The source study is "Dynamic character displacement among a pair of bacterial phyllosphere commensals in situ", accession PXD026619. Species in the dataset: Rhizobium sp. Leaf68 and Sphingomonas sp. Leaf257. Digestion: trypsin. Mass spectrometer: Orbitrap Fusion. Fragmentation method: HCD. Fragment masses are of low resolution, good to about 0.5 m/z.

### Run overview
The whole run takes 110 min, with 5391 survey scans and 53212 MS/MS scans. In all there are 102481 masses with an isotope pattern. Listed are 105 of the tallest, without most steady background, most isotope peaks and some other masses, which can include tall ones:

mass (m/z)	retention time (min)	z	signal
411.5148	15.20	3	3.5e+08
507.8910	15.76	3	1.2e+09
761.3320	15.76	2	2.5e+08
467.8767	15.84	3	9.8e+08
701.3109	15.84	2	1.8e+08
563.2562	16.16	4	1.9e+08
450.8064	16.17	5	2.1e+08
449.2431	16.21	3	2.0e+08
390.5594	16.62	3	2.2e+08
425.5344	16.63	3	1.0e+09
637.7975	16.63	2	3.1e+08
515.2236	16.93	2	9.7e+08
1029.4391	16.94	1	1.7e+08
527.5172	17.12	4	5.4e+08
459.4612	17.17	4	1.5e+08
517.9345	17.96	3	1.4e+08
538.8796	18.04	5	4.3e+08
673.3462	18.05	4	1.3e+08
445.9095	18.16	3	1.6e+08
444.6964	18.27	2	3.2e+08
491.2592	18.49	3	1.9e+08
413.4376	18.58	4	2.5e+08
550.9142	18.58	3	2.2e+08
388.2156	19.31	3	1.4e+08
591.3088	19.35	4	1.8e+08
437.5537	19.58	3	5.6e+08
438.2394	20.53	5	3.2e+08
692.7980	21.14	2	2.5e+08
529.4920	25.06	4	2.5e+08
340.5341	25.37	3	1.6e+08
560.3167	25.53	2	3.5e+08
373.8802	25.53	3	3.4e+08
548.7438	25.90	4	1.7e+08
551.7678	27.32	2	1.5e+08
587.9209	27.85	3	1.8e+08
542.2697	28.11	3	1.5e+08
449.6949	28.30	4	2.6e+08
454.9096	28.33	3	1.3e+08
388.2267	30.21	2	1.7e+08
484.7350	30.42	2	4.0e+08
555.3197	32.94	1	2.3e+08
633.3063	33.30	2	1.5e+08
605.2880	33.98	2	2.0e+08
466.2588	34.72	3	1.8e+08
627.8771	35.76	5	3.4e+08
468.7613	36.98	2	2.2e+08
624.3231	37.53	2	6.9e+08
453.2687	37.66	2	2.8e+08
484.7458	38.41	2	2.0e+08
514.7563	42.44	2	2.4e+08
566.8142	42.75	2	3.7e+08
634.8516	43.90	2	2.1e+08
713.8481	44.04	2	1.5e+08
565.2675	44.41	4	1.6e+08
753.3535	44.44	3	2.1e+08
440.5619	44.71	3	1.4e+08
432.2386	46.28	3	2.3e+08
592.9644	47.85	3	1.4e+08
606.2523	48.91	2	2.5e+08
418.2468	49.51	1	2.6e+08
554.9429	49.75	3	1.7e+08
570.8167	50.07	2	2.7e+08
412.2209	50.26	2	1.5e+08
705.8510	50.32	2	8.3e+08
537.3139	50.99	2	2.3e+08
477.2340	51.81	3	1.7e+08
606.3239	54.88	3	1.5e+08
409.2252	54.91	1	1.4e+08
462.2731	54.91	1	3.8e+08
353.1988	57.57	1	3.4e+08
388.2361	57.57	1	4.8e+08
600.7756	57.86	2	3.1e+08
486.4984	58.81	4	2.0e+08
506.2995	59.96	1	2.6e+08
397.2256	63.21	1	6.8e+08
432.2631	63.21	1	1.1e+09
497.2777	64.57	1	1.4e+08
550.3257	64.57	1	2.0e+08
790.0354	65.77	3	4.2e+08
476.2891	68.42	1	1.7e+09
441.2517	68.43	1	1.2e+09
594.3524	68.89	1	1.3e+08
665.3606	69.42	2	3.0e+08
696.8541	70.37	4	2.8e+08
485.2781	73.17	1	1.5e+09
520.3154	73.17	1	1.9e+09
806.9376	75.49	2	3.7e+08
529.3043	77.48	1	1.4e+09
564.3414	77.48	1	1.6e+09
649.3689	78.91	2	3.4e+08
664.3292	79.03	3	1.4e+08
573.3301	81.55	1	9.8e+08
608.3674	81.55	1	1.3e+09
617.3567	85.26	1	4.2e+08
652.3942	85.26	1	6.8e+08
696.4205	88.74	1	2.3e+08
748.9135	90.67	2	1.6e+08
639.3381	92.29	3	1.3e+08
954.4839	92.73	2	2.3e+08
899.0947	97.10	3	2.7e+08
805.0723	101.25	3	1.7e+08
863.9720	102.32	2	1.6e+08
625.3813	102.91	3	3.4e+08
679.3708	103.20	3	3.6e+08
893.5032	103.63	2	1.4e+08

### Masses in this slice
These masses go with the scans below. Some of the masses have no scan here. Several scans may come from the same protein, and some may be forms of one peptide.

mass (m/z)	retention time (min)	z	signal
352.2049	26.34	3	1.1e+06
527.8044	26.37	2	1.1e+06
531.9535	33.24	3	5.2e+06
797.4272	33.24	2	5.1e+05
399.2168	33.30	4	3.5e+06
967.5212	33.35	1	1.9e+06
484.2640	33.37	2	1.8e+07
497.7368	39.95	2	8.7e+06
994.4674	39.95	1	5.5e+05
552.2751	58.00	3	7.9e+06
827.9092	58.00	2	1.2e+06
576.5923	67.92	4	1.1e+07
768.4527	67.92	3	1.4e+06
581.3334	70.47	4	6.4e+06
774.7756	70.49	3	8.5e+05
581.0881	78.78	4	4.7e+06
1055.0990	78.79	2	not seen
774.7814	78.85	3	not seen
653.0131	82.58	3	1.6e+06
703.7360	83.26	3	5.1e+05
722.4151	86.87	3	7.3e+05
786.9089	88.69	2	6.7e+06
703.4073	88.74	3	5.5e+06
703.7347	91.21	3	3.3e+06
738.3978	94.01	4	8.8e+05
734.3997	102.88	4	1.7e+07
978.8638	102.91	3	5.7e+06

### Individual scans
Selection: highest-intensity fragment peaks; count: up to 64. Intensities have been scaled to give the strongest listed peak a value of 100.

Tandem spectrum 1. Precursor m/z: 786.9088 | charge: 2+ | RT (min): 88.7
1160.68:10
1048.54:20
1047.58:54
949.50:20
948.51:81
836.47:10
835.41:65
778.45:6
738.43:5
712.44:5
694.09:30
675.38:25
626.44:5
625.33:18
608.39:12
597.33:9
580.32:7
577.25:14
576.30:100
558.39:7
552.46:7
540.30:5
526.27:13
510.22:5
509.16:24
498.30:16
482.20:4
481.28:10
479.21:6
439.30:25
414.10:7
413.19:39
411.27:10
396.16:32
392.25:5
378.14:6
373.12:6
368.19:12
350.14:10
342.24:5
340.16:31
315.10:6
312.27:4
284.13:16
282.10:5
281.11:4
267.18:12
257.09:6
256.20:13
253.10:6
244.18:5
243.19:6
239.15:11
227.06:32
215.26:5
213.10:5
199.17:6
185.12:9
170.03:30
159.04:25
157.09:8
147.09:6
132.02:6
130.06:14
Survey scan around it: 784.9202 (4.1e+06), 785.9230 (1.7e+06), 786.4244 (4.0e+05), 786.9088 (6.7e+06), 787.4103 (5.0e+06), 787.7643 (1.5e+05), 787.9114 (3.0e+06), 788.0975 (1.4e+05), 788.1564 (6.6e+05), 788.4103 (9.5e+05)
Top hit: WPEIVIC[Carbamidomethyl]VPSGSTK
How sure: 99%
Protein: Cell shape-determining protein MreB (mreB, A0A147IR73, Sphingomonas sanguinis)
Ions assigned:
m/z 130.06: y1-17
m/z 147.09: y1
m/z 256.20: a2
m/z 284.13: b2
m/z 392.25: y4
m/z 413.19: b3
m/z 414.10: b3 13C
m/z 479.21: y5
m/z 498.30: a4
m/z 526.27: b4
m/z 558.39: y6-18
m/z 576.30: y6
m/z 577.25: y6 13C
m/z 597.33: a5
m/z 625.33: b5
m/z 626.44: b5 13C
m/z 675.38: y7
m/z 694.09: y13^2+
m/z 738.43: b6
m/z 835.41: y8
m/z 836.47: y8 13C
m/z 948.51: y9
m/z 949.50: y9 13C
m/z 1047.58: y10
m/z 1048.54: y10 13C
m/z 1160.68: y11

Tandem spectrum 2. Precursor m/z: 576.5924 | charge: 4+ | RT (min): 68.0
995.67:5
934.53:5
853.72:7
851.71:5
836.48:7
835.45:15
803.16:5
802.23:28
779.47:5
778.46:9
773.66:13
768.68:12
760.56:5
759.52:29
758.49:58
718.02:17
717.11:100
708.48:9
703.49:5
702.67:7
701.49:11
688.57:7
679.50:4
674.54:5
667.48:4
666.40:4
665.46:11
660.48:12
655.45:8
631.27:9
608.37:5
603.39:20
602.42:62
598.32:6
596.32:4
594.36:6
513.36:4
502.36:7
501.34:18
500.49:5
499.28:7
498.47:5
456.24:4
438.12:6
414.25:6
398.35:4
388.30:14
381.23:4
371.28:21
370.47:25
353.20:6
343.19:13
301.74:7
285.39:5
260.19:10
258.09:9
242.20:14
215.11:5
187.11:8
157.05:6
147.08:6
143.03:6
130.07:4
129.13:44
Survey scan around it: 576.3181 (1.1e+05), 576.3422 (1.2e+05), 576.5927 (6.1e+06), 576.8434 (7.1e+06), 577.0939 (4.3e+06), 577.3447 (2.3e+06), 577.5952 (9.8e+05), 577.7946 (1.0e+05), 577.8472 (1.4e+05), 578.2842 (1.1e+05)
Top hit: IKQEVGIARPPADGIGVTIQIK
How sure: 99%
Protein: Cell shape-determining protein MreB (mreB, A0A147IR73, Sphingomonas sanguinis)
Ions assigned:
m/z 129.13: y1-18
m/z 147.08: y1
m/z 242.20: b2
m/z 260.19: y2
m/z 301.74: y5^2+
m/z 353.20: b3-17
m/z 388.30: y3
m/z 498.47: b9^2+
m/z 499.28: b4
m/z 501.34: y4
m/z 502.36: y4 13C
m/z 598.32: b5
m/z 602.42: y5
m/z 603.39: y5 13C
m/z 631.27: b12^2+
m/z 655.45: b6
m/z 688.57: b13^2+
m/z 701.49: y6
m/z 717.11: b14^2+
m/z 758.49: y7
m/z 759.52: y7 13C
m/z 768.68: y15^2+
m/z 773.66: b15^2+
m/z 802.23: b16^2+
m/z 851.71: b17^2+
m/z 995.67: b9

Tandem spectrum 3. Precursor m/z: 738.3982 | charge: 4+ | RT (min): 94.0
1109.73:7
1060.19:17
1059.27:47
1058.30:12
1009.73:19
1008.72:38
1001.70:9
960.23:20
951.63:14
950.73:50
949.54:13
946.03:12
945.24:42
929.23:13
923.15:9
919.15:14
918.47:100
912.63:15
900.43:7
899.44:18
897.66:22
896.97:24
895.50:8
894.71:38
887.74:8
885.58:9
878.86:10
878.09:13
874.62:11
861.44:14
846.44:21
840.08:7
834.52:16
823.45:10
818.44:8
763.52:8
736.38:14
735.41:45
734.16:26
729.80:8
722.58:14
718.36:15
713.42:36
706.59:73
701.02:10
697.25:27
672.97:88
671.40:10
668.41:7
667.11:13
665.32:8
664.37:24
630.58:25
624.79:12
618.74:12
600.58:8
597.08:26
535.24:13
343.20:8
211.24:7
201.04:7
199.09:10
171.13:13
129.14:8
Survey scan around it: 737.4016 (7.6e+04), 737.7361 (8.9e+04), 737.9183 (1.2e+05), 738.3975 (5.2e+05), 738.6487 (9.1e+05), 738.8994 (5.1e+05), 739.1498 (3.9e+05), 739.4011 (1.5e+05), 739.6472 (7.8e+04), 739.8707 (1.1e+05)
Top hit: TPGNIEAIRPLRDGVIADIDVAEQM[Oxidation]IK
How sure: 99%
Protein: Cell shape-determining protein MreB (mreB, A0A147IR73, Sphingomonas sanguinis)
Ions assigned:
m/z 129.14: y1-18
m/z 171.13: a2
m/z 199.09: b2
m/z 535.24: y4
m/z 630.58: b18^3+
m/z 664.37: y5
m/z 668.41: b19^3+
m/z 706.59: b20^3+
m/z 718.36: y6-17
m/z 734.16: parent-18^4+
m/z 735.41: y6
m/z 736.38: y6 13C
m/z 834.52: y7
m/z 861.44: y23^3+
m/z 887.74: b17^2+
m/z 894.71: y16^2+
m/z 899.44: y24^3+
m/z 918.47: y25^3+
m/z 945.24: b18^2+
m/z 949.54: y8
m/z 950.73: y26^3+
m/z 1001.70: b19^2+
m/z 1059.27: b20^2+

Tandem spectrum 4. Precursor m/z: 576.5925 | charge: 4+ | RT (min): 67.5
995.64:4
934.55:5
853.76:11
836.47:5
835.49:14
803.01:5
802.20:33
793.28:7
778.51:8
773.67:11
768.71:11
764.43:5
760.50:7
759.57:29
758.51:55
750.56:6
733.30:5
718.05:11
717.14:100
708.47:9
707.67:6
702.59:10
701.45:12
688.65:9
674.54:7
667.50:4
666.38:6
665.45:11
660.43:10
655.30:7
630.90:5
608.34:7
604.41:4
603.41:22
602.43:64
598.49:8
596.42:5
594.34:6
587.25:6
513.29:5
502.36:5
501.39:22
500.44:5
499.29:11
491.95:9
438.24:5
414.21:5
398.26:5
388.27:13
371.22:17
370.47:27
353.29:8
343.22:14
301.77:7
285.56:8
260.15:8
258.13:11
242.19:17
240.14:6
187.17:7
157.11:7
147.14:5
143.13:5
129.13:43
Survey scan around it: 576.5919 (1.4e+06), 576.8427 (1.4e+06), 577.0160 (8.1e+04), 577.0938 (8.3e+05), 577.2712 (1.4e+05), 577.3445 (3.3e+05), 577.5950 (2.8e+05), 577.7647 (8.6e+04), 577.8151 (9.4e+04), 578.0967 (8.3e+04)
Same precursor as scan 2 and at about the same time. The peaks in common include scan 2's y2, y3, y4, y5, y5^2+, y6, y7 and y15^2+.
Top hit: IKQEVGIARPPADGIGVTIQIK
How sure: 99%
Protein: Cell shape-determining protein MreB (mreB, A0A147IR73, Sphingomonas sanguinis)
Ions assigned:
m/z 129.13: y1-18
m/z 147.14: y1
m/z 242.19: b2
m/z 260.15: y2
m/z 301.77: y5^2+
m/z 353.29: b3-17
m/z 371.22: y3-17
m/z 388.27: y3
m/z 499.29: b4
m/z 501.39: y4
m/z 502.36: y4 13C
m/z 598.49: b5
m/z 602.43: y5
m/z 603.41: y5 13C
m/z 630.90: b12^2+
m/z 688.65: b13^2+
m/z 701.45: y6
m/z 717.14: b14^2+
m/z 750.56: b7-18
m/z 758.51: y7
m/z 759.57: y7 13C
m/z 768.71: y15^2+
m/z 773.67: b15^2+
m/z 802.20: b16^2+
m/z 853.76: y17^2+
m/z 995.64: b9

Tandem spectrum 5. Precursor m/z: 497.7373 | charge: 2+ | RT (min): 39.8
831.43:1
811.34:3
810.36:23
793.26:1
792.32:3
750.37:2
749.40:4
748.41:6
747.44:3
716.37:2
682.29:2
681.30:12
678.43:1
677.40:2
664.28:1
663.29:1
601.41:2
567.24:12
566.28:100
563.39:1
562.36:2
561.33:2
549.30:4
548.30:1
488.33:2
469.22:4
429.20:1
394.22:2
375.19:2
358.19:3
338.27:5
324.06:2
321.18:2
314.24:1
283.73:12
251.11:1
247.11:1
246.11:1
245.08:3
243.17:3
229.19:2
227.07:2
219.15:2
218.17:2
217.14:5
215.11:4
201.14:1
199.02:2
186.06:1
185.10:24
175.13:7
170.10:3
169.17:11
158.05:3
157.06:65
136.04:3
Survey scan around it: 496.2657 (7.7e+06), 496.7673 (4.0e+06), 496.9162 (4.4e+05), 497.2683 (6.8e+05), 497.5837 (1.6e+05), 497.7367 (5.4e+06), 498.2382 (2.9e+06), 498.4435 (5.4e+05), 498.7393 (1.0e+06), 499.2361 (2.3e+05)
Top hit: ALEDPMYR
How sure: 99%
Protein: Cell shape-determining protein MreB (mreB, A0A147IR73, Sphingomonas sanguinis)
Ions assigned:
m/z 136.04: imm(Y)
m/z 157.06: a2
m/z 175.13: y1
m/z 185.10: b2
m/z 283.73: y4^2+
m/z 321.18: y2-17
m/z 338.27: y2
m/z 469.22: y3
m/z 549.30: y4-17
m/z 566.28: y4
m/z 567.24: y4 13C
m/z 681.30: y5
m/z 682.29: y5 13C
m/z 810.36: y6
m/z 811.34: y6 13C

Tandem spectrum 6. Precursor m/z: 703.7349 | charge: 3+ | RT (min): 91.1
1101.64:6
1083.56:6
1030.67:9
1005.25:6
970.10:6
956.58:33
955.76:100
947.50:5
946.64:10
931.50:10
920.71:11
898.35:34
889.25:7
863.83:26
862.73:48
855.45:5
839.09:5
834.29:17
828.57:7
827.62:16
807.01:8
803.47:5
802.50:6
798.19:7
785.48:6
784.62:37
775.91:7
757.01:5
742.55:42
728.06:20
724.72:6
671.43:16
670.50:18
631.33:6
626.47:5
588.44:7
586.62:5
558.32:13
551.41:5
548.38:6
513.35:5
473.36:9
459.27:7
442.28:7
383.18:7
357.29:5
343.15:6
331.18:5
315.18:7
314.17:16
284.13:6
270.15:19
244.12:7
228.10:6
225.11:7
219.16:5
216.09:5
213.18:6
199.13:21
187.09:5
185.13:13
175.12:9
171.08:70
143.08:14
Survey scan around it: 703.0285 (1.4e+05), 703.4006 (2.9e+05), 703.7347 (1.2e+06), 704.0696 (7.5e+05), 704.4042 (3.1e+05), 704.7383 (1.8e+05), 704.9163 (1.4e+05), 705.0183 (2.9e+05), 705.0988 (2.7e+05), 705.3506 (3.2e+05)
Top hit: GIVLNEPSVVAVETIN[Deamidated]GIKR
How sure: 98%
Protein: Cell shape-determining protein MreB (mreB, A0A147IR73, Sphingomonas sanguinis)
Ions assigned:
m/z 143.08: a2
m/z 171.08: b2
m/z 175.12: y1
m/z 270.15: b3
m/z 383.18: b4
m/z 473.36: y4
m/z 551.41: y10^2+
m/z 588.44: y5
m/z 626.47: b6
m/z 742.55: y14^2+
m/z 802.50: y7
m/z 807.01: y15^2+
m/z 920.71: y17^2+
m/z 931.50: y8
m/z 970.10: y18^2+
m/z 1030.67: y9
m/z 1083.56: y10-18
m/z 1101.64: y10

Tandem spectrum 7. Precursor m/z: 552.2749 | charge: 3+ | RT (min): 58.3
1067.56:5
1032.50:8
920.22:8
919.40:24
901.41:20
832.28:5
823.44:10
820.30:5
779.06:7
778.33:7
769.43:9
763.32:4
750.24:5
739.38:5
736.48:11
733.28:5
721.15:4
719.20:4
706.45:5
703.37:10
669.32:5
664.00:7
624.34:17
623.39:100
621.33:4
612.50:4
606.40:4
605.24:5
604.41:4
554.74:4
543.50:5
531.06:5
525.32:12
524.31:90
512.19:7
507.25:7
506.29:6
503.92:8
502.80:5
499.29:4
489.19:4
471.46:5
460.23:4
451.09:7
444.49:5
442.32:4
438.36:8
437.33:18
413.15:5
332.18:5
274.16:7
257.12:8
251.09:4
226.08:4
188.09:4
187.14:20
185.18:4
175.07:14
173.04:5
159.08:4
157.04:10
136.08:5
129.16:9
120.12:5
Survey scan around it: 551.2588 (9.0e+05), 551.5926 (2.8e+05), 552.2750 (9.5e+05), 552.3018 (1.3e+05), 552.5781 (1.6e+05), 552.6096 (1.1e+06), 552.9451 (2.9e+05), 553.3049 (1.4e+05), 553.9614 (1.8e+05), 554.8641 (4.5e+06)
Top hit: VGGDKMDESIVSYVR
How sure: 99%
Protein: Cell shape-determining protein MreB (mreB, A0A147IR73, Sphingomonas sanguinis)
Ions assigned:
m/z 129.16: a2
m/z 136.08: imm(Y)
m/z 157.04: b2
m/z 175.07: y1
m/z 274.16: y2
m/z 437.33: y3
m/z 460.23: b9^2+
m/z 506.29: y4-18
m/z 507.25: y4-17
m/z 524.31: y4
m/z 525.32: y4 13C
m/z 623.39: y5
m/z 624.34: y5 13C
m/z 664.00: y11^2+
m/z 703.37: b7
m/z 736.48: y6
m/z 769.43: y14-18^2+
m/z 778.33: y14^2+
m/z 823.44: y7
m/z 832.28: b8
m/z 901.41: b9-18
m/z 919.40: b9
m/z 920.22: b9 13C
m/z 1032.50: b10
m/z 1067.56: y9

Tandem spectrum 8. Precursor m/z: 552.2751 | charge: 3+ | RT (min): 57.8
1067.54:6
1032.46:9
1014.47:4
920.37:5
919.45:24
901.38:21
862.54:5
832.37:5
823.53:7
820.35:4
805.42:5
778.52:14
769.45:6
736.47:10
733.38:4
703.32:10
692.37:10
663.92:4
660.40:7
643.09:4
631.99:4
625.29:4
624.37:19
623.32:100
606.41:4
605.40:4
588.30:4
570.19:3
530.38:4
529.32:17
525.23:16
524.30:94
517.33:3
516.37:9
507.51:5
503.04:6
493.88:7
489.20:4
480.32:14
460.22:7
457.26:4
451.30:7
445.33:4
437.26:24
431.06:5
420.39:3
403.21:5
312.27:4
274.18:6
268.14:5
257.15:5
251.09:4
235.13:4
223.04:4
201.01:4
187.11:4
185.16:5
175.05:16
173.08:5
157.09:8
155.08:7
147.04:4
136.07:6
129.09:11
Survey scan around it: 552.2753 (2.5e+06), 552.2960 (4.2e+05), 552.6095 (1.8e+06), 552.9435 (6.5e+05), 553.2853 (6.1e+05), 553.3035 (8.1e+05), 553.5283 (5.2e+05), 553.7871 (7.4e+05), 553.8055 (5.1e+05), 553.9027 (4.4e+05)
The same precursor as scan 7 and at about the same time. The peaks in common include that scan's y3, y4, y5, y6, y7, y9, y11^2+ and y14^2+.
Top hit: VGGDKMDESIVSYVR
How sure: 99%
Protein: Cell shape-determining protein MreB (mreB, A0A147IR73, Sphingomonas sanguinis)
Ions assigned:
m/z 129.09: a2
m/z 136.07: imm(Y)
m/z 175.05: y1
m/z 257.15: y2-17
m/z 274.18: y2
m/z 437.26: y3
m/z 457.26: b5
m/z 460.22: b9^2+
m/z 524.30: y4
m/z 525.23: y4 13C
m/z 588.30: b6
m/z 605.40: y5-18
m/z 623.32: y5
m/z 624.37: y5 13C
m/z 663.92: y11^2+
m/z 703.32: b7
m/z 736.47: y6
m/z 778.52: y14^2+
m/z 805.42: y7-18
m/z 823.53: y7
m/z 832.37: b8
m/z 901.38: b9-18
m/z 919.45: b9
m/z 920.37: b9 13C
m/z 1014.47: b10-18
m/z 1032.46: b10
m/z 1067.54: y9

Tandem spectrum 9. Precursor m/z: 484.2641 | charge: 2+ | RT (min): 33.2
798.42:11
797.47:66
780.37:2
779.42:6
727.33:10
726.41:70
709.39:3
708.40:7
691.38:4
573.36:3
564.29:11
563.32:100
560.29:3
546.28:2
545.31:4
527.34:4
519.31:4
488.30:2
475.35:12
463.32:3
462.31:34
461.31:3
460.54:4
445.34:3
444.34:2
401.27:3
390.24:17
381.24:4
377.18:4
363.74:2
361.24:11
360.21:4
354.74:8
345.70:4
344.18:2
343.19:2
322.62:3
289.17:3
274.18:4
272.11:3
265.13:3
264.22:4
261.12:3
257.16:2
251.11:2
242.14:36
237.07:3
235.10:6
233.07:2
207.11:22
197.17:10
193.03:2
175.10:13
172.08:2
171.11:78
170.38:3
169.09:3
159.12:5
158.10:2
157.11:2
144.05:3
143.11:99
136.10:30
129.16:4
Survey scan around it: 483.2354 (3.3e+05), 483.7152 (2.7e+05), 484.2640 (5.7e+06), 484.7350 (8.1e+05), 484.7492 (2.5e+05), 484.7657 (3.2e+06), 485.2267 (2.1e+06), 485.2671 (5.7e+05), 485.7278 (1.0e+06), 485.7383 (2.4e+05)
Top hit: GLAYTTSVR
How sure: 99%
Protein: Cell shape-determining protein MreB (mreB, A0A147IR73, Sphingomonas sanguinis)
Ions assigned:
m/z 136.10: imm(Y)
m/z 143.11: a2
m/z 157.11: y1-18
m/z 171.11: b2
m/z 175.10: y1
m/z 242.14: b3
m/z 257.16: y2-17
m/z 274.18: y2
m/z 343.19: y3-18
m/z 344.18: y3-17
m/z 354.74: y6-18^2+
m/z 361.24: y3
m/z 377.18: a4
m/z 390.24: y7-18^2+
m/z 444.34: y4-18
m/z 445.34: y4-17
m/z 462.31: y4
m/z 463.32: y4 13C
m/z 475.35: parent-18^2+
m/z 488.30: b5-18
m/z 545.31: y5-18
m/z 563.32: y5
m/z 564.29: y5 13C
m/z 708.40: y6-18
m/z 726.41: y6
m/z 727.33: y6 13C
m/z 779.42: y7-18
m/z 797.47: y7
m/z 798.42: y7 13C

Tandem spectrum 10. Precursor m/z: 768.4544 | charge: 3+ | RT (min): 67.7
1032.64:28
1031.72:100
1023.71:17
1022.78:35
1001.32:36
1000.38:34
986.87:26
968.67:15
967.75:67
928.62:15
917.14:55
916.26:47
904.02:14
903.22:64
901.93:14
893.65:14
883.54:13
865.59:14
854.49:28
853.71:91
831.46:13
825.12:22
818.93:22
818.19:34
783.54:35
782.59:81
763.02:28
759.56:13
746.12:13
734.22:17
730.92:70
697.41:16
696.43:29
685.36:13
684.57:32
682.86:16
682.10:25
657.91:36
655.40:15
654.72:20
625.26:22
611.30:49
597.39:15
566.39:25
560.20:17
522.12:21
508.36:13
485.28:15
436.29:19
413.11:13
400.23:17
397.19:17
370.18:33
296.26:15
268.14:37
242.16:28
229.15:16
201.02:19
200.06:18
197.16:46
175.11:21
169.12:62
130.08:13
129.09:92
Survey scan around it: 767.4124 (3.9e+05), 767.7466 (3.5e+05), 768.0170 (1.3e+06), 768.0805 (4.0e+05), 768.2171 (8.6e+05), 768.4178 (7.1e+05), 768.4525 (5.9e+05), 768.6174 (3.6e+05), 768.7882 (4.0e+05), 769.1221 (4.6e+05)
Top hit: IKQEVGIARPPADGIGVTIQIK
How sure: 99%
Protein: Cell shape-determining protein MreB (mreB, A0A147IR73, Sphingomonas sanguinis)
Ions assigned:
m/z 129.09: y1-18
m/z 242.16: b2 or y2-18
m/z 370.18: b3
m/z 436.29: y8^2+
m/z 655.40: b6
m/z 730.92: y21^3+
m/z 825.12: y16^2+
m/z 853.71: y17^2+
m/z 901.93: b18^2+
m/z 903.22: y18^2+
m/z 928.62: y9
m/z 967.75: y19^2+
m/z 1022.78: b20^2+
m/z 1031.72: y20^2+

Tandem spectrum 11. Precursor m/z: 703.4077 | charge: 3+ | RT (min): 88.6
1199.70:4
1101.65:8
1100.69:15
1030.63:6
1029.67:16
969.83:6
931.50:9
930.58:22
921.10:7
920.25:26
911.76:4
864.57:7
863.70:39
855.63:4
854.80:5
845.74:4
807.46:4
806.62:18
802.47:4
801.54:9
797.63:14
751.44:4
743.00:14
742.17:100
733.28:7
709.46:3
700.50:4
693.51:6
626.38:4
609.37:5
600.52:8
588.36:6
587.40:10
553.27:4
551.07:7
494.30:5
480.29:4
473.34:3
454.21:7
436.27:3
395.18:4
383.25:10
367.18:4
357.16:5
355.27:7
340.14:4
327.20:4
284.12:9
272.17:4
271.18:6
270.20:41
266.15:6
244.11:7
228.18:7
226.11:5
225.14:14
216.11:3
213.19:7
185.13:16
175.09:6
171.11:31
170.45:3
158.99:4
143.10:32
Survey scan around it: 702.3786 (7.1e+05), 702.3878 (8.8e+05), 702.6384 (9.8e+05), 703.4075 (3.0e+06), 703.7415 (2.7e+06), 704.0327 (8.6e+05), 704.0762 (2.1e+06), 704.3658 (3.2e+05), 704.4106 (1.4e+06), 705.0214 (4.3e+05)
Compared with scan 6, the neutral mass is about 0.98 Da lighter. Shared peaks include that scan's b6, y1, y4, y10^2+, y14^2+, y15^2+, y17^2+ and y18^2+.
Top hit: GIVLNEPSVVAVETINGIKR
How sure: 99%
Protein: Cell shape-determining protein MreB (mreB, A0A147IR73, Sphingomonas sanguinis)
Ions assigned:
m/z 143.10: a2
m/z 171.11: b2
m/z 175.09: y1
m/z 270.20: b3
m/z 355.27: a4
m/z 383.25: b4
m/z 473.34: y4
m/z 480.29: b5-17
m/z 551.07: y10^2+
m/z 587.40: y5
m/z 600.52: y11^2+
m/z 609.37: b6-17
m/z 626.38: b6
m/z 693.51: y13^2+
m/z 700.50: y6
m/z 742.17: y14^2+
m/z 797.63: y15-18^2+
m/z 801.54: y7
m/z 802.47: y7 13C
m/z 806.62: y15^2+
m/z 863.70: y16^2+
m/z 920.25: y17^2+
m/z 930.58: y8
m/z 931.50: y8 13C
m/z 969.83: y18^2+
m/z 1029.67: y9
m/z 1030.63: y9 13C
m/z 1100.69: y10
m/z 1101.65: y10 13C
m/z 1199.70: y11

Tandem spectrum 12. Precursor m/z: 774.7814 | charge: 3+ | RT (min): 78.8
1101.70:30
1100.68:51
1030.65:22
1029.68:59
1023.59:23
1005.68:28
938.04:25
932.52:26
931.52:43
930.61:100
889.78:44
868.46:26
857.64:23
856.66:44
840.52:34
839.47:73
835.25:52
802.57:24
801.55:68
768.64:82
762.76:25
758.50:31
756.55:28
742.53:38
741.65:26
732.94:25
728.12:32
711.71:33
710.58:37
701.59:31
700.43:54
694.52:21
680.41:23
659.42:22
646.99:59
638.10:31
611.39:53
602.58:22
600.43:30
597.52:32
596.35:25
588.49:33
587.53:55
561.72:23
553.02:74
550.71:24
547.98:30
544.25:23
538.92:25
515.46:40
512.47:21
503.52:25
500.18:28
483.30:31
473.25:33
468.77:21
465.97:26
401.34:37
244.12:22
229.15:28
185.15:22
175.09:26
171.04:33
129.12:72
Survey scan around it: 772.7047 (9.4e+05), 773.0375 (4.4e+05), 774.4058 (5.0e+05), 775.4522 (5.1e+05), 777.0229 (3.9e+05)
Top hit: GRGIVLNEPSVVAVETINGIKR via the M+1 peak
How sure: 99%
Protein: Cell shape-determining protein MreB (mreB, A0A147IR73, Sphingomonas sanguinis)
Ions assigned:
m/z 175.09: y1
m/z 465.97: y8^2+
m/z 468.77: b9^2+
m/z 473.25: y4
m/z 483.30: b5
m/z 512.47: b10^2+
m/z 515.46: y9^2+
m/z 561.72: b11^2+
m/z 587.53: y5
m/z 596.35: b6
m/z 600.43: y11^2+
m/z 602.58: b12-18^2+
m/z 611.39: b12^2+
m/z 646.99: b13^2+ or y18^3+
m/z 700.43: y6
m/z 701.59: y6 13C
m/z 710.58: b7
m/z 732.94: y14-18^2+
m/z 768.64: parent-18^3+
m/z 801.55: y7
m/z 802.57: y7 13C
m/z 839.47: b8
m/z 840.52: b8 13C
m/z 868.46: b17^2+
m/z 930.61: y8
m/z 931.52: y8 13C
m/z 1005.68: b10-18
m/z 1023.59: b10
m/z 1029.68: y9
m/z 1030.65: y9 13C
m/z 1100.68: y10
m/z 1101.70: y10 13C

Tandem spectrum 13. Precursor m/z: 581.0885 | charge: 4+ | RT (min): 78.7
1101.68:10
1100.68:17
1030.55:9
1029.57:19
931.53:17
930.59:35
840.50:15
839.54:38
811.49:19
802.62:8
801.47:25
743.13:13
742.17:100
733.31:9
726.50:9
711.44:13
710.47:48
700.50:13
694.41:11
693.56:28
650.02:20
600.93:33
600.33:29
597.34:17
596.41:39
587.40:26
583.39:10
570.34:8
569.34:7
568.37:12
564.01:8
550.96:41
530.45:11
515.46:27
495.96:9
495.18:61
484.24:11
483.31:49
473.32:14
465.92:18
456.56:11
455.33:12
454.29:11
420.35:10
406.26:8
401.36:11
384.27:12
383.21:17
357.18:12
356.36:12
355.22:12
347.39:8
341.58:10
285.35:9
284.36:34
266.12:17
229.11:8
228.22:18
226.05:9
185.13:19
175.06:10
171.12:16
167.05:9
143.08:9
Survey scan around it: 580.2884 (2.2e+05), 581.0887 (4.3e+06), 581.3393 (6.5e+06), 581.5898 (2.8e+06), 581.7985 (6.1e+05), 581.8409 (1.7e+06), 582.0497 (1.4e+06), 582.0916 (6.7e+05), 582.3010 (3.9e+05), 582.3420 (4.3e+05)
Relative to scan 11, this peptide measures about 213.12 Da heavier. Recurring here: scan 11's y7, y8, y9, y10, y10^2+, y11^2+, y13^2+ and y14^2+. Shifted by that mass: that scan's b3 to 483.31 (b5 here), b4 to 596.41 (b6 here), b6 to 839.54 (b8 here).
Top hit: GRGIVLNEPSVVAVETINGIKR
How sure: 99%
Protein: Cell shape-determining protein MreB (mreB, A0A147IR73, Sphingomonas sanguinis)
Ions assigned:
m/z 175.06: y1
m/z 401.36: y7^2+
m/z 420.35: b8^2+
m/z 455.33: y4-18 or a5
m/z 465.92: y8^2+
m/z 473.32: y4
m/z 483.31: b5
m/z 484.24: b5 13C
m/z 495.18: y14^3+
m/z 515.46: y9^2+
m/z 550.96: y10^2+
m/z 570.34: y5-17
m/z 587.40: y5
m/z 596.41: b6
m/z 597.34: b6 13C
m/z 600.33: y11^2+
m/z 650.02: y12^2+
m/z 693.56: y13^2+
m/z 700.50: y6
m/z 710.47: b7
m/z 711.44: b7 13C
m/z 742.17: y14^2+
m/z 801.47: y7
m/z 802.62: y7 13C
m/z 811.49: b16^2+ or a8
m/z 839.54: b8
m/z 840.50: b8 13C
m/z 930.59: y8
m/z 931.53: y8 13C
m/z 1029.57: y9
m/z 1030.55: y9 13C
m/z 1100.68: y10
m/z 1101.68: y10 13C

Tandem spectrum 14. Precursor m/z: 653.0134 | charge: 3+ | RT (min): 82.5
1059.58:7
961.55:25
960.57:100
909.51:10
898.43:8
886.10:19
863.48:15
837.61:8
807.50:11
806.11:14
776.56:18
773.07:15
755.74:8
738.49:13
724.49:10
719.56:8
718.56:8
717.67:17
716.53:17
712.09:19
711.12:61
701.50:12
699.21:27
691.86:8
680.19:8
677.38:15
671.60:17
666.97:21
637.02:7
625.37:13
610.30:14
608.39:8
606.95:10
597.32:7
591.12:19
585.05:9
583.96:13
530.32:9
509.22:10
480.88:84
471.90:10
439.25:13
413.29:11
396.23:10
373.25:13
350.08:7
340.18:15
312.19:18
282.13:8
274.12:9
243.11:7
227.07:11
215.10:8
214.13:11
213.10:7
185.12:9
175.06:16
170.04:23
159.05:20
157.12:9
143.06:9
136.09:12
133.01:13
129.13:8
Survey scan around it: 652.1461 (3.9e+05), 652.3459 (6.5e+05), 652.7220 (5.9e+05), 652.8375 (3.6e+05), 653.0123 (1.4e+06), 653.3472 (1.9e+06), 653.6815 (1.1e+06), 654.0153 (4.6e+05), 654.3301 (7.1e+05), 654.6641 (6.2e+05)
Relative to scan 1, the neutral mass is about 384.22 Da heavier. Recurring here: that scan's b3, b5 and b6. Shifted by that mass, divided by the ion's charge: that scan's y4 to 776.56 (y7 here), y5 to 863.48 (y8 here), y6 to 960.57 (y9 here), y7 to 1059.58 (y10 here), y13^2+ to 886.10 (y16^2+ here).
Top hit: WPEIVIC[Carbamidomethyl]VPSGSTKVER
How sure: 99%
Protein: Cell shape-determining protein MreB (mreB, A0A147IR73, Sphingomonas sanguinis)
Ions assigned:
m/z 157.12: y1-18
m/z 159.05: imm(W)
m/z 175.06: y1
m/z 413.29: b3
m/z 480.88: y9^2+
m/z 530.32: y10^2+
m/z 597.32: a5
m/z 610.30: y11^2+
m/z 625.37: b5
m/z 666.97: y12^2+
m/z 701.50: y6-18
m/z 716.53: y13^2+
m/z 719.56: y6
m/z 738.49: b6
m/z 773.07: y14^2+
m/z 776.56: y7
m/z 837.61: y15^2+
m/z 863.48: y8
m/z 886.10: y16^2+
m/z 898.43: b7
m/z 960.57: y9
m/z 961.55: y9 13C
m/z 1059.58: y10

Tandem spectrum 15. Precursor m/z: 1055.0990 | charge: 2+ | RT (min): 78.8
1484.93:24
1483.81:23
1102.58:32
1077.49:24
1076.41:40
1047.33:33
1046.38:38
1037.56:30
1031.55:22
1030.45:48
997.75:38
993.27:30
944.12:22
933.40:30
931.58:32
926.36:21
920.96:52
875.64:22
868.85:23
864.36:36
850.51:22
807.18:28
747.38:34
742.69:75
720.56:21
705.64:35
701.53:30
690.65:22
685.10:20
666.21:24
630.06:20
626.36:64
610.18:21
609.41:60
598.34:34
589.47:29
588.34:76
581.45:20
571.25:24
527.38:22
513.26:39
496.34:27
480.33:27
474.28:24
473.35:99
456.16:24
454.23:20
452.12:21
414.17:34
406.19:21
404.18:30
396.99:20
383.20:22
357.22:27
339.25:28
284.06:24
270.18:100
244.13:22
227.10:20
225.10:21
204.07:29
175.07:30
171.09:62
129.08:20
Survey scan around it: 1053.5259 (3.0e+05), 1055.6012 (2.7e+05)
Same neutral mass as scan 6, in a different charge state, but 12 min earlier. Recurring here: scan 6's y1, y4, y5, y8, y9, y14^2+, y15^2+ and y17^2+.
Top hit: GIVLNEPSVVAVETIN[Deamidated]GIKR
How sure: 98%
Protein: Cell shape-determining protein MreB (mreB, A0A147IR73, Sphingomonas sanguinis)
Ions assigned:
m/z 171.09: b2
m/z 175.07: y1
m/z 270.18: b3
m/z 383.20: b4
m/z 473.35: y4
m/z 474.28: y4 13C
m/z 480.33: b5-17
m/z 571.25: y5-17
m/z 588.34: y5
m/z 589.47: y5 13C
m/z 598.34: a6
m/z 609.41: b6-17
m/z 626.36: b6
m/z 701.53: y6
m/z 742.69: y14^2+
m/z 807.18: y15^2+
m/z 864.36: y16^2+
m/z 920.96: y17^2+
m/z 931.58: y8
m/z 1030.45: y9
m/z 1031.55: y9 13C
m/z 1046.38: parent-18^2+
m/z 1483.81: y14
m/z 1484.93: y14 13C

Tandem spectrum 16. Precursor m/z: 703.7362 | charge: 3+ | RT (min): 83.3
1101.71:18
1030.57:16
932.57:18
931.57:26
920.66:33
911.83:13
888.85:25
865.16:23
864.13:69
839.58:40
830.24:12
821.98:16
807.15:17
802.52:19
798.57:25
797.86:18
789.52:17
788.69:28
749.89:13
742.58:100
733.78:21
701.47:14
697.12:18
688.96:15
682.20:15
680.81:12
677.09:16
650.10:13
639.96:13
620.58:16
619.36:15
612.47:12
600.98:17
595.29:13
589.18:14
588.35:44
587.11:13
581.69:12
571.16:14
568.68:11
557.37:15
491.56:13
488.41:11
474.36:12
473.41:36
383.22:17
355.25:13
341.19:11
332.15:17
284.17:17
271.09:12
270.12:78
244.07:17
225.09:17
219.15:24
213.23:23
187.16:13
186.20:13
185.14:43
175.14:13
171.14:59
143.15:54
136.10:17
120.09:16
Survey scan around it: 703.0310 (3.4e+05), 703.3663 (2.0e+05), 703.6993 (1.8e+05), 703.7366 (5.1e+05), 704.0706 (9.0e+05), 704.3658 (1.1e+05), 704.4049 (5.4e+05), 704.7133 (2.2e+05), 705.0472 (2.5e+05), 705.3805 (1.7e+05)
The same neutral mass as scan 15, in a different charge state, but 4 min later. The peaks in common include scan 15's y5, y6, y8, y9, y14^2+, y15^2+, y16^2+ and y17^2+.
Top hit: GIVLNEPSVVAVETIN[Deamidated]GIKR
How sure: 95%
Protein: Cell shape-determining protein MreB (mreB, A0A147IR73, Sphingomonas sanguinis)
Ions assigned:
m/z 143.15: a2
m/z 171.14: b2
m/z 175.14: y1
m/z 270.12: b3
m/z 383.22: b4
m/z 473.41: y4
m/z 474.36: y4 13C
m/z 588.35: y5
m/z 589.18: y5 13C
m/z 600.98: y11^2+
m/z 701.47: y6
m/z 742.58: y14^2+
m/z 802.52: y7
m/z 807.15: y15^2+
m/z 864.13: y16^2+
m/z 920.66: y17^2+
m/z 931.57: y8
m/z 932.57: y8 13C
m/z 1030.57: y9
m/z 1101.71: y10

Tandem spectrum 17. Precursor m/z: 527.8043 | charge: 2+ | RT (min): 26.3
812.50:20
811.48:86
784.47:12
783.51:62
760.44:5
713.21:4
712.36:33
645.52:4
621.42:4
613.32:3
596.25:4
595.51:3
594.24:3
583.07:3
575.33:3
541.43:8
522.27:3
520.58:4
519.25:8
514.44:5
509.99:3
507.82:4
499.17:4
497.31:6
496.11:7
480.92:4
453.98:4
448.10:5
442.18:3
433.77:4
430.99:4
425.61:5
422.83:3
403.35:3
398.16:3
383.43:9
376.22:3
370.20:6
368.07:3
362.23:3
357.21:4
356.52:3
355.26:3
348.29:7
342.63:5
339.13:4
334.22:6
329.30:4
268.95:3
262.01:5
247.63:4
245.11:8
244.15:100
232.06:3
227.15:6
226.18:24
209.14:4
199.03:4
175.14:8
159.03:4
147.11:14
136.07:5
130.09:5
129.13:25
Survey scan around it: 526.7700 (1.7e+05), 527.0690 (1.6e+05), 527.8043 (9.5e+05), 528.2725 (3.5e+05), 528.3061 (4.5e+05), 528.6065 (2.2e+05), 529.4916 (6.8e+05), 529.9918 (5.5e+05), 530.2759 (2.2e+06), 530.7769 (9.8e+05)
Top hit: GRDLVNGVPK
How sure: 99%
Protein: Cell shape-determining protein MreB (mreB, A0A147IR73, Sphingomonas sanguinis)
Ions assigned:
m/z 129.13: y1-18
m/z 147.11: y1
m/z 226.18: y2-18
m/z 244.15: y2
m/z 329.30: b3
m/z 442.18: b4
m/z 541.43: b5
m/z 613.32: y6
m/z 712.36: b7
m/z 713.21: b7 13C
m/z 783.51: a8
m/z 811.48: b8
m/z 812.50: b8 13C

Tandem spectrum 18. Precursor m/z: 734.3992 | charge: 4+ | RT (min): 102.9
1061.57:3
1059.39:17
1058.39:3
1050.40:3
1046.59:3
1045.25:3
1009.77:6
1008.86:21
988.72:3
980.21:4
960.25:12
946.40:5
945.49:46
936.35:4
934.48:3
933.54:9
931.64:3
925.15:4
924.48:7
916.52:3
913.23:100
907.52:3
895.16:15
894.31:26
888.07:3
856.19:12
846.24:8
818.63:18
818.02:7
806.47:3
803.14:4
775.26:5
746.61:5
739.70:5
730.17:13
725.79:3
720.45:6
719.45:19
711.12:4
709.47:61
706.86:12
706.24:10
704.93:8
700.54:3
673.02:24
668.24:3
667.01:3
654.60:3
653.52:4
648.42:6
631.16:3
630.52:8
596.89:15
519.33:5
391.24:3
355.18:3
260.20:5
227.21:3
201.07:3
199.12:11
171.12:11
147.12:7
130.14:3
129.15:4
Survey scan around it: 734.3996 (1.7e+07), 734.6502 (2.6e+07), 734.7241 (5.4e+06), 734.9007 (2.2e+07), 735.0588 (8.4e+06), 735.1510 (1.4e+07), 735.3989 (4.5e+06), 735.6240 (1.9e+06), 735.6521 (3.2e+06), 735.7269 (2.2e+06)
Relative to scan 3, this peptide measures about 16.00 Da lighter. The peaks in common include scan 3's b2, b18^3+ and b20^2+. Shifted by that mass: that scan's y4 to 519.33, y5 to 648.42, y6 to 719.45, y7 to 818.63, y8 to 933.54.
Top hit: TPGNIEAIRPLRDGVIADIDVAEQMIK
How sure: 99%
Protein: Cell shape-determining protein MreB (mreB, A0A147IR73, Sphingomonas sanguinis)
Ions assigned:
m/z 129.15: y1-18
m/z 147.12: y1
m/z 171.12: a2
m/z 199.12: b2
m/z 260.20: y2
m/z 391.24: y3
m/z 519.33: y4
m/z 630.52: b18^3+
m/z 648.42: y5
m/z 719.45: y6
m/z 720.45: y6 13C
m/z 730.17: parent-18^4+
m/z 818.63: y7
m/z 856.19: y23^3+
m/z 894.31: y24^3+
m/z 913.23: y25^3+
m/z 916.52: y8-17
m/z 933.54: y8
m/z 934.48: y8 13C
m/z 945.49: y26^3+ or b18^2+
m/z 1046.59: y9
m/z 1059.39: b20^2+

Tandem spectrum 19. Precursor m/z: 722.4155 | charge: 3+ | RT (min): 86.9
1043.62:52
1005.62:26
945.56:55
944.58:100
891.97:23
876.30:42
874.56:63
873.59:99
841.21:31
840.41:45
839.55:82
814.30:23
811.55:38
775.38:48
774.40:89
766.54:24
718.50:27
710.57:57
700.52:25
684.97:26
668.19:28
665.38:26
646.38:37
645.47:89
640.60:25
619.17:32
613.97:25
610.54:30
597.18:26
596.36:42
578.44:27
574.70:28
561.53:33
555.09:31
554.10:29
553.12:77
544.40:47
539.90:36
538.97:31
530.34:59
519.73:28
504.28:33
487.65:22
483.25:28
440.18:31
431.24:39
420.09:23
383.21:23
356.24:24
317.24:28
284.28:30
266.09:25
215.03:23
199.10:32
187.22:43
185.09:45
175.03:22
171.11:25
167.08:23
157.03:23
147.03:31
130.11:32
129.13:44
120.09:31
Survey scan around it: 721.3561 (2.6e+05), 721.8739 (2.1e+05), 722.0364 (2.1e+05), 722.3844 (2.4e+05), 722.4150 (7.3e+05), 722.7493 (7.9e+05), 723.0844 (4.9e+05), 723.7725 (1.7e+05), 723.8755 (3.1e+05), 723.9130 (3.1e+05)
Compared with scan 13, this peptide measures about 156.10 Da lighter. Shared peaks include scan 13's b5, b6, b7 and b8. Shifted by that mass: that scan's y4 to 317.24 (y3 here), y5 to 431.24 (y4 here), y6 to 544.40 (y5 here), y7 to 645.47 (y6 here), y8 to 774.40 (y7 here).
Top hit: GRGIVLNEPSVVAVETINGIK
How sure: 99%
Protein: Cell shape-determining protein MreB (mreB, A0A147IR73, Sphingomonas sanguinis)
Ions assigned:
m/z 129.13: y1-18
m/z 147.03: y1
m/z 317.24: y3
m/z 431.24: y4
m/z 483.25: b5
m/z 544.40: y5
m/z 578.44: b6-18
m/z 596.36: b6
m/z 645.47: y6
m/z 646.38: y6 13C
m/z 710.57: b7
m/z 774.40: y7
m/z 775.38: y7 13C
m/z 811.55: b16^2+
m/z 839.55: b8
m/z 840.41: b8 13C
m/z 873.59: y8
m/z 874.56: y8 13C
m/z 891.97: y17^2+
m/z 944.58: y9
m/z 945.56: y9 13C
m/z 1005.62: b10-18
m/z 1043.62: y10

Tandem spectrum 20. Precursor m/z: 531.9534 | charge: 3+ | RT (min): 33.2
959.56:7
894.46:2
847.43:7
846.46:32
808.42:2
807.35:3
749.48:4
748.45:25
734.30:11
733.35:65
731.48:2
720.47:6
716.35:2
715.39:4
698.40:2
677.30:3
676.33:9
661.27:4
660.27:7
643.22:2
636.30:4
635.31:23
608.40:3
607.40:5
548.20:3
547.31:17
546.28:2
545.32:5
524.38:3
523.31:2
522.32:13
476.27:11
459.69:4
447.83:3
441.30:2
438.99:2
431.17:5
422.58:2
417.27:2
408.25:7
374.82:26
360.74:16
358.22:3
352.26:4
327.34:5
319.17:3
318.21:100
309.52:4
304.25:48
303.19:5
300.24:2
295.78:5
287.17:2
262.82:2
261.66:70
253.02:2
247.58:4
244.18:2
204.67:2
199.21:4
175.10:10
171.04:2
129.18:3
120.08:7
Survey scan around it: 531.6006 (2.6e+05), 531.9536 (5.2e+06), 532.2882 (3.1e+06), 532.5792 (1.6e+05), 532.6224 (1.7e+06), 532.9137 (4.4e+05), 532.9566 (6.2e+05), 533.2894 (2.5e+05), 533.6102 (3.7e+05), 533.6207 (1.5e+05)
Top hit: RNHNLLIGEATAER
How sure: 99%
Protein: Cell shape-determining protein MreB (mreB, A0A147IR73, Sphingomonas sanguinis)
Ions assigned:
m/z 129.18: a1
m/z 175.10: y1
m/z 204.67: b3^2+
m/z 261.66: b4^2+
m/z 304.25: y2
m/z 318.21: b5^2+
m/z 374.82: b6^2+
m/z 408.25: b3
m/z 476.27: y4
m/z 522.32: b4
m/z 523.31: b4 13C
m/z 524.38: b9^2+
m/z 547.31: y5
m/z 548.20: y5 13C
m/z 607.40: a5
m/z 635.31: b5
m/z 636.30: b5 13C
m/z 676.33: y6
m/z 677.30: y6 13C
m/z 715.39: y7-18
m/z 720.47: a6
m/z 733.35: y7
m/z 734.30: y7 13C
m/z 748.45: b6
m/z 749.48: b6 13C
m/z 846.46: y8
m/z 847.43: y8 13C
m/z 959.56: y9

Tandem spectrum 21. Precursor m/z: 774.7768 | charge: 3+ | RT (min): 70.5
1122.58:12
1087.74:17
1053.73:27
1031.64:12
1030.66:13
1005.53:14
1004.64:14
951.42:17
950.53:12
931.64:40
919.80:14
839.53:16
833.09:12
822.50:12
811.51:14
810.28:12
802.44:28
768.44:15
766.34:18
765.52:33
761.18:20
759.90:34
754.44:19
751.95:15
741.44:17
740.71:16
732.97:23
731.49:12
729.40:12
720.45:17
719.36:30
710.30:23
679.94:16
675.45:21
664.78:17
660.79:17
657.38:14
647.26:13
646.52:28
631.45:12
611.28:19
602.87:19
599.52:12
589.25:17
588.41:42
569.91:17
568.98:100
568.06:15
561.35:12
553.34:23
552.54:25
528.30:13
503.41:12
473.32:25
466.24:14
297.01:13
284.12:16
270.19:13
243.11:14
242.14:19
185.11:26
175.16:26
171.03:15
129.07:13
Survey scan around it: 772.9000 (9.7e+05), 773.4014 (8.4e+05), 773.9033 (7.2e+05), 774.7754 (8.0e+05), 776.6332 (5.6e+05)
Compared with scan 13, the neutral mass is about 0.98 Da heavier. Shared peaks include that scan's b7, b8, y1 and y4.
Top hit: GRGIVLNEPSVVAVETIN[Deamidated]GIKR
How sure: 90%
Protein: Cell shape-determining protein MreB (mreB, A0A147IR73, Sphingomonas sanguinis)
Ions assigned:
m/z 175.16: y1
m/z 242.14: b5^2+
m/z 466.24: b5-17 or y8^2+
m/z 473.32: y4
m/z 588.41: y5
m/z 589.25: y5 13C
m/z 611.28: b12^2+
m/z 647.26: b13^2+ or y18^3+
m/z 710.30: b7
m/z 761.18: b15^2+
m/z 802.44: y7
m/z 811.51: b16^2+ or a8
m/z 822.50: b8-17
m/z 839.53: b8
m/z 931.64: y8
m/z 1005.53: b10-18
m/z 1030.66: y9
m/z 1122.58: b11

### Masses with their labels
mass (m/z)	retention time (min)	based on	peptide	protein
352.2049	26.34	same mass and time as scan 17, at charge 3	GRDLVNGVPK	mreB
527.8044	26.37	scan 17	GRDLVNGVPK	mreB
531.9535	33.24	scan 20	RNHNLLIGEATAER	mreB
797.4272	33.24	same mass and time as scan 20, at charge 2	RNHNLLIGEATAER	mreB
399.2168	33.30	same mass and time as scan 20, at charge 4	RNHNLLIGEATAER	mreB
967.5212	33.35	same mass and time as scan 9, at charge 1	GLAYTTSVR	mreB
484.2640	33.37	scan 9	GLAYTTSVR	mreB
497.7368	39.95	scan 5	ALEDPMYR	mreB
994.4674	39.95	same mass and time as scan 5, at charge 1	ALEDPMYR	mreB
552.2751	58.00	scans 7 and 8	VGGDKMDESIVSYVR	mreB
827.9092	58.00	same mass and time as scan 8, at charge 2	VGGDKMDESIVSYVR	mreB
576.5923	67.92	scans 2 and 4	IKQEVGIARPPADGIGVTIQIK	mreB
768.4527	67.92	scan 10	IKQEVGIARPPADGIGVTIQIK	mreB
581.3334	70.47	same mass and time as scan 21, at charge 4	GRGIVLNEPSVVAVETIN[Deamidated]GIKR	mreB
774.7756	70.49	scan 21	GRGIVLNEPSVVAVETIN[Deamidated]GIKR	mreB
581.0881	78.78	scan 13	GRGIVLNEPSVVAVETINGIKR	mreB
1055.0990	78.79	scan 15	GIVLNEPSVVAVETIN[Deamidated]GIKR	mreB
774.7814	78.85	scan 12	GRGIVLNEPSVVAVETINGIKR via the M+1 peak	mreB
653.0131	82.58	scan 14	WPEIVIC[Carbamidomethyl]VPSGSTKVER	mreB
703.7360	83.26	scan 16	GIVLNEPSVVAVETIN[Deamidated]GIKR	mreB
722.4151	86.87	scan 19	GRGIVLNEPSVVAVETINGIK	mreB
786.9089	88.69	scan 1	WPEIVIC[Carbamidomethyl]VPSGSTK	mreB
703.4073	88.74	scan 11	GIVLNEPSVVAVETINGIKR	mreB
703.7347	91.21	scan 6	GIVLNEPSVVAVETIN[Deamidated]GIKR	mreB
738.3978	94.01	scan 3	TPGNIEAIRPLRDGVIADIDVAEQM[Oxidation]IK	mreB
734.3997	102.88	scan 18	TPGNIEAIRPLRDGVIADIDVAEQMIK	mreB
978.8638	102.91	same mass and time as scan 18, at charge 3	TPGNIEAIRPLRDGVIADIDVAEQMIK	mreB

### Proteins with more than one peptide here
- Scans 1, 2, 3, 4, 5, 6, 7, 8, 9, 10, 11, 12, 13, 14, 15, 16, 17, 18, 19, 20 and 21: 12 peptides of Cell shape-determining protein MreB (mreB, A0A147IR73, Sphingomonas sanguinis). These scans cover residues 29-50, 65-91, 106-122, 179-248 and 333-340 of its 346 residues.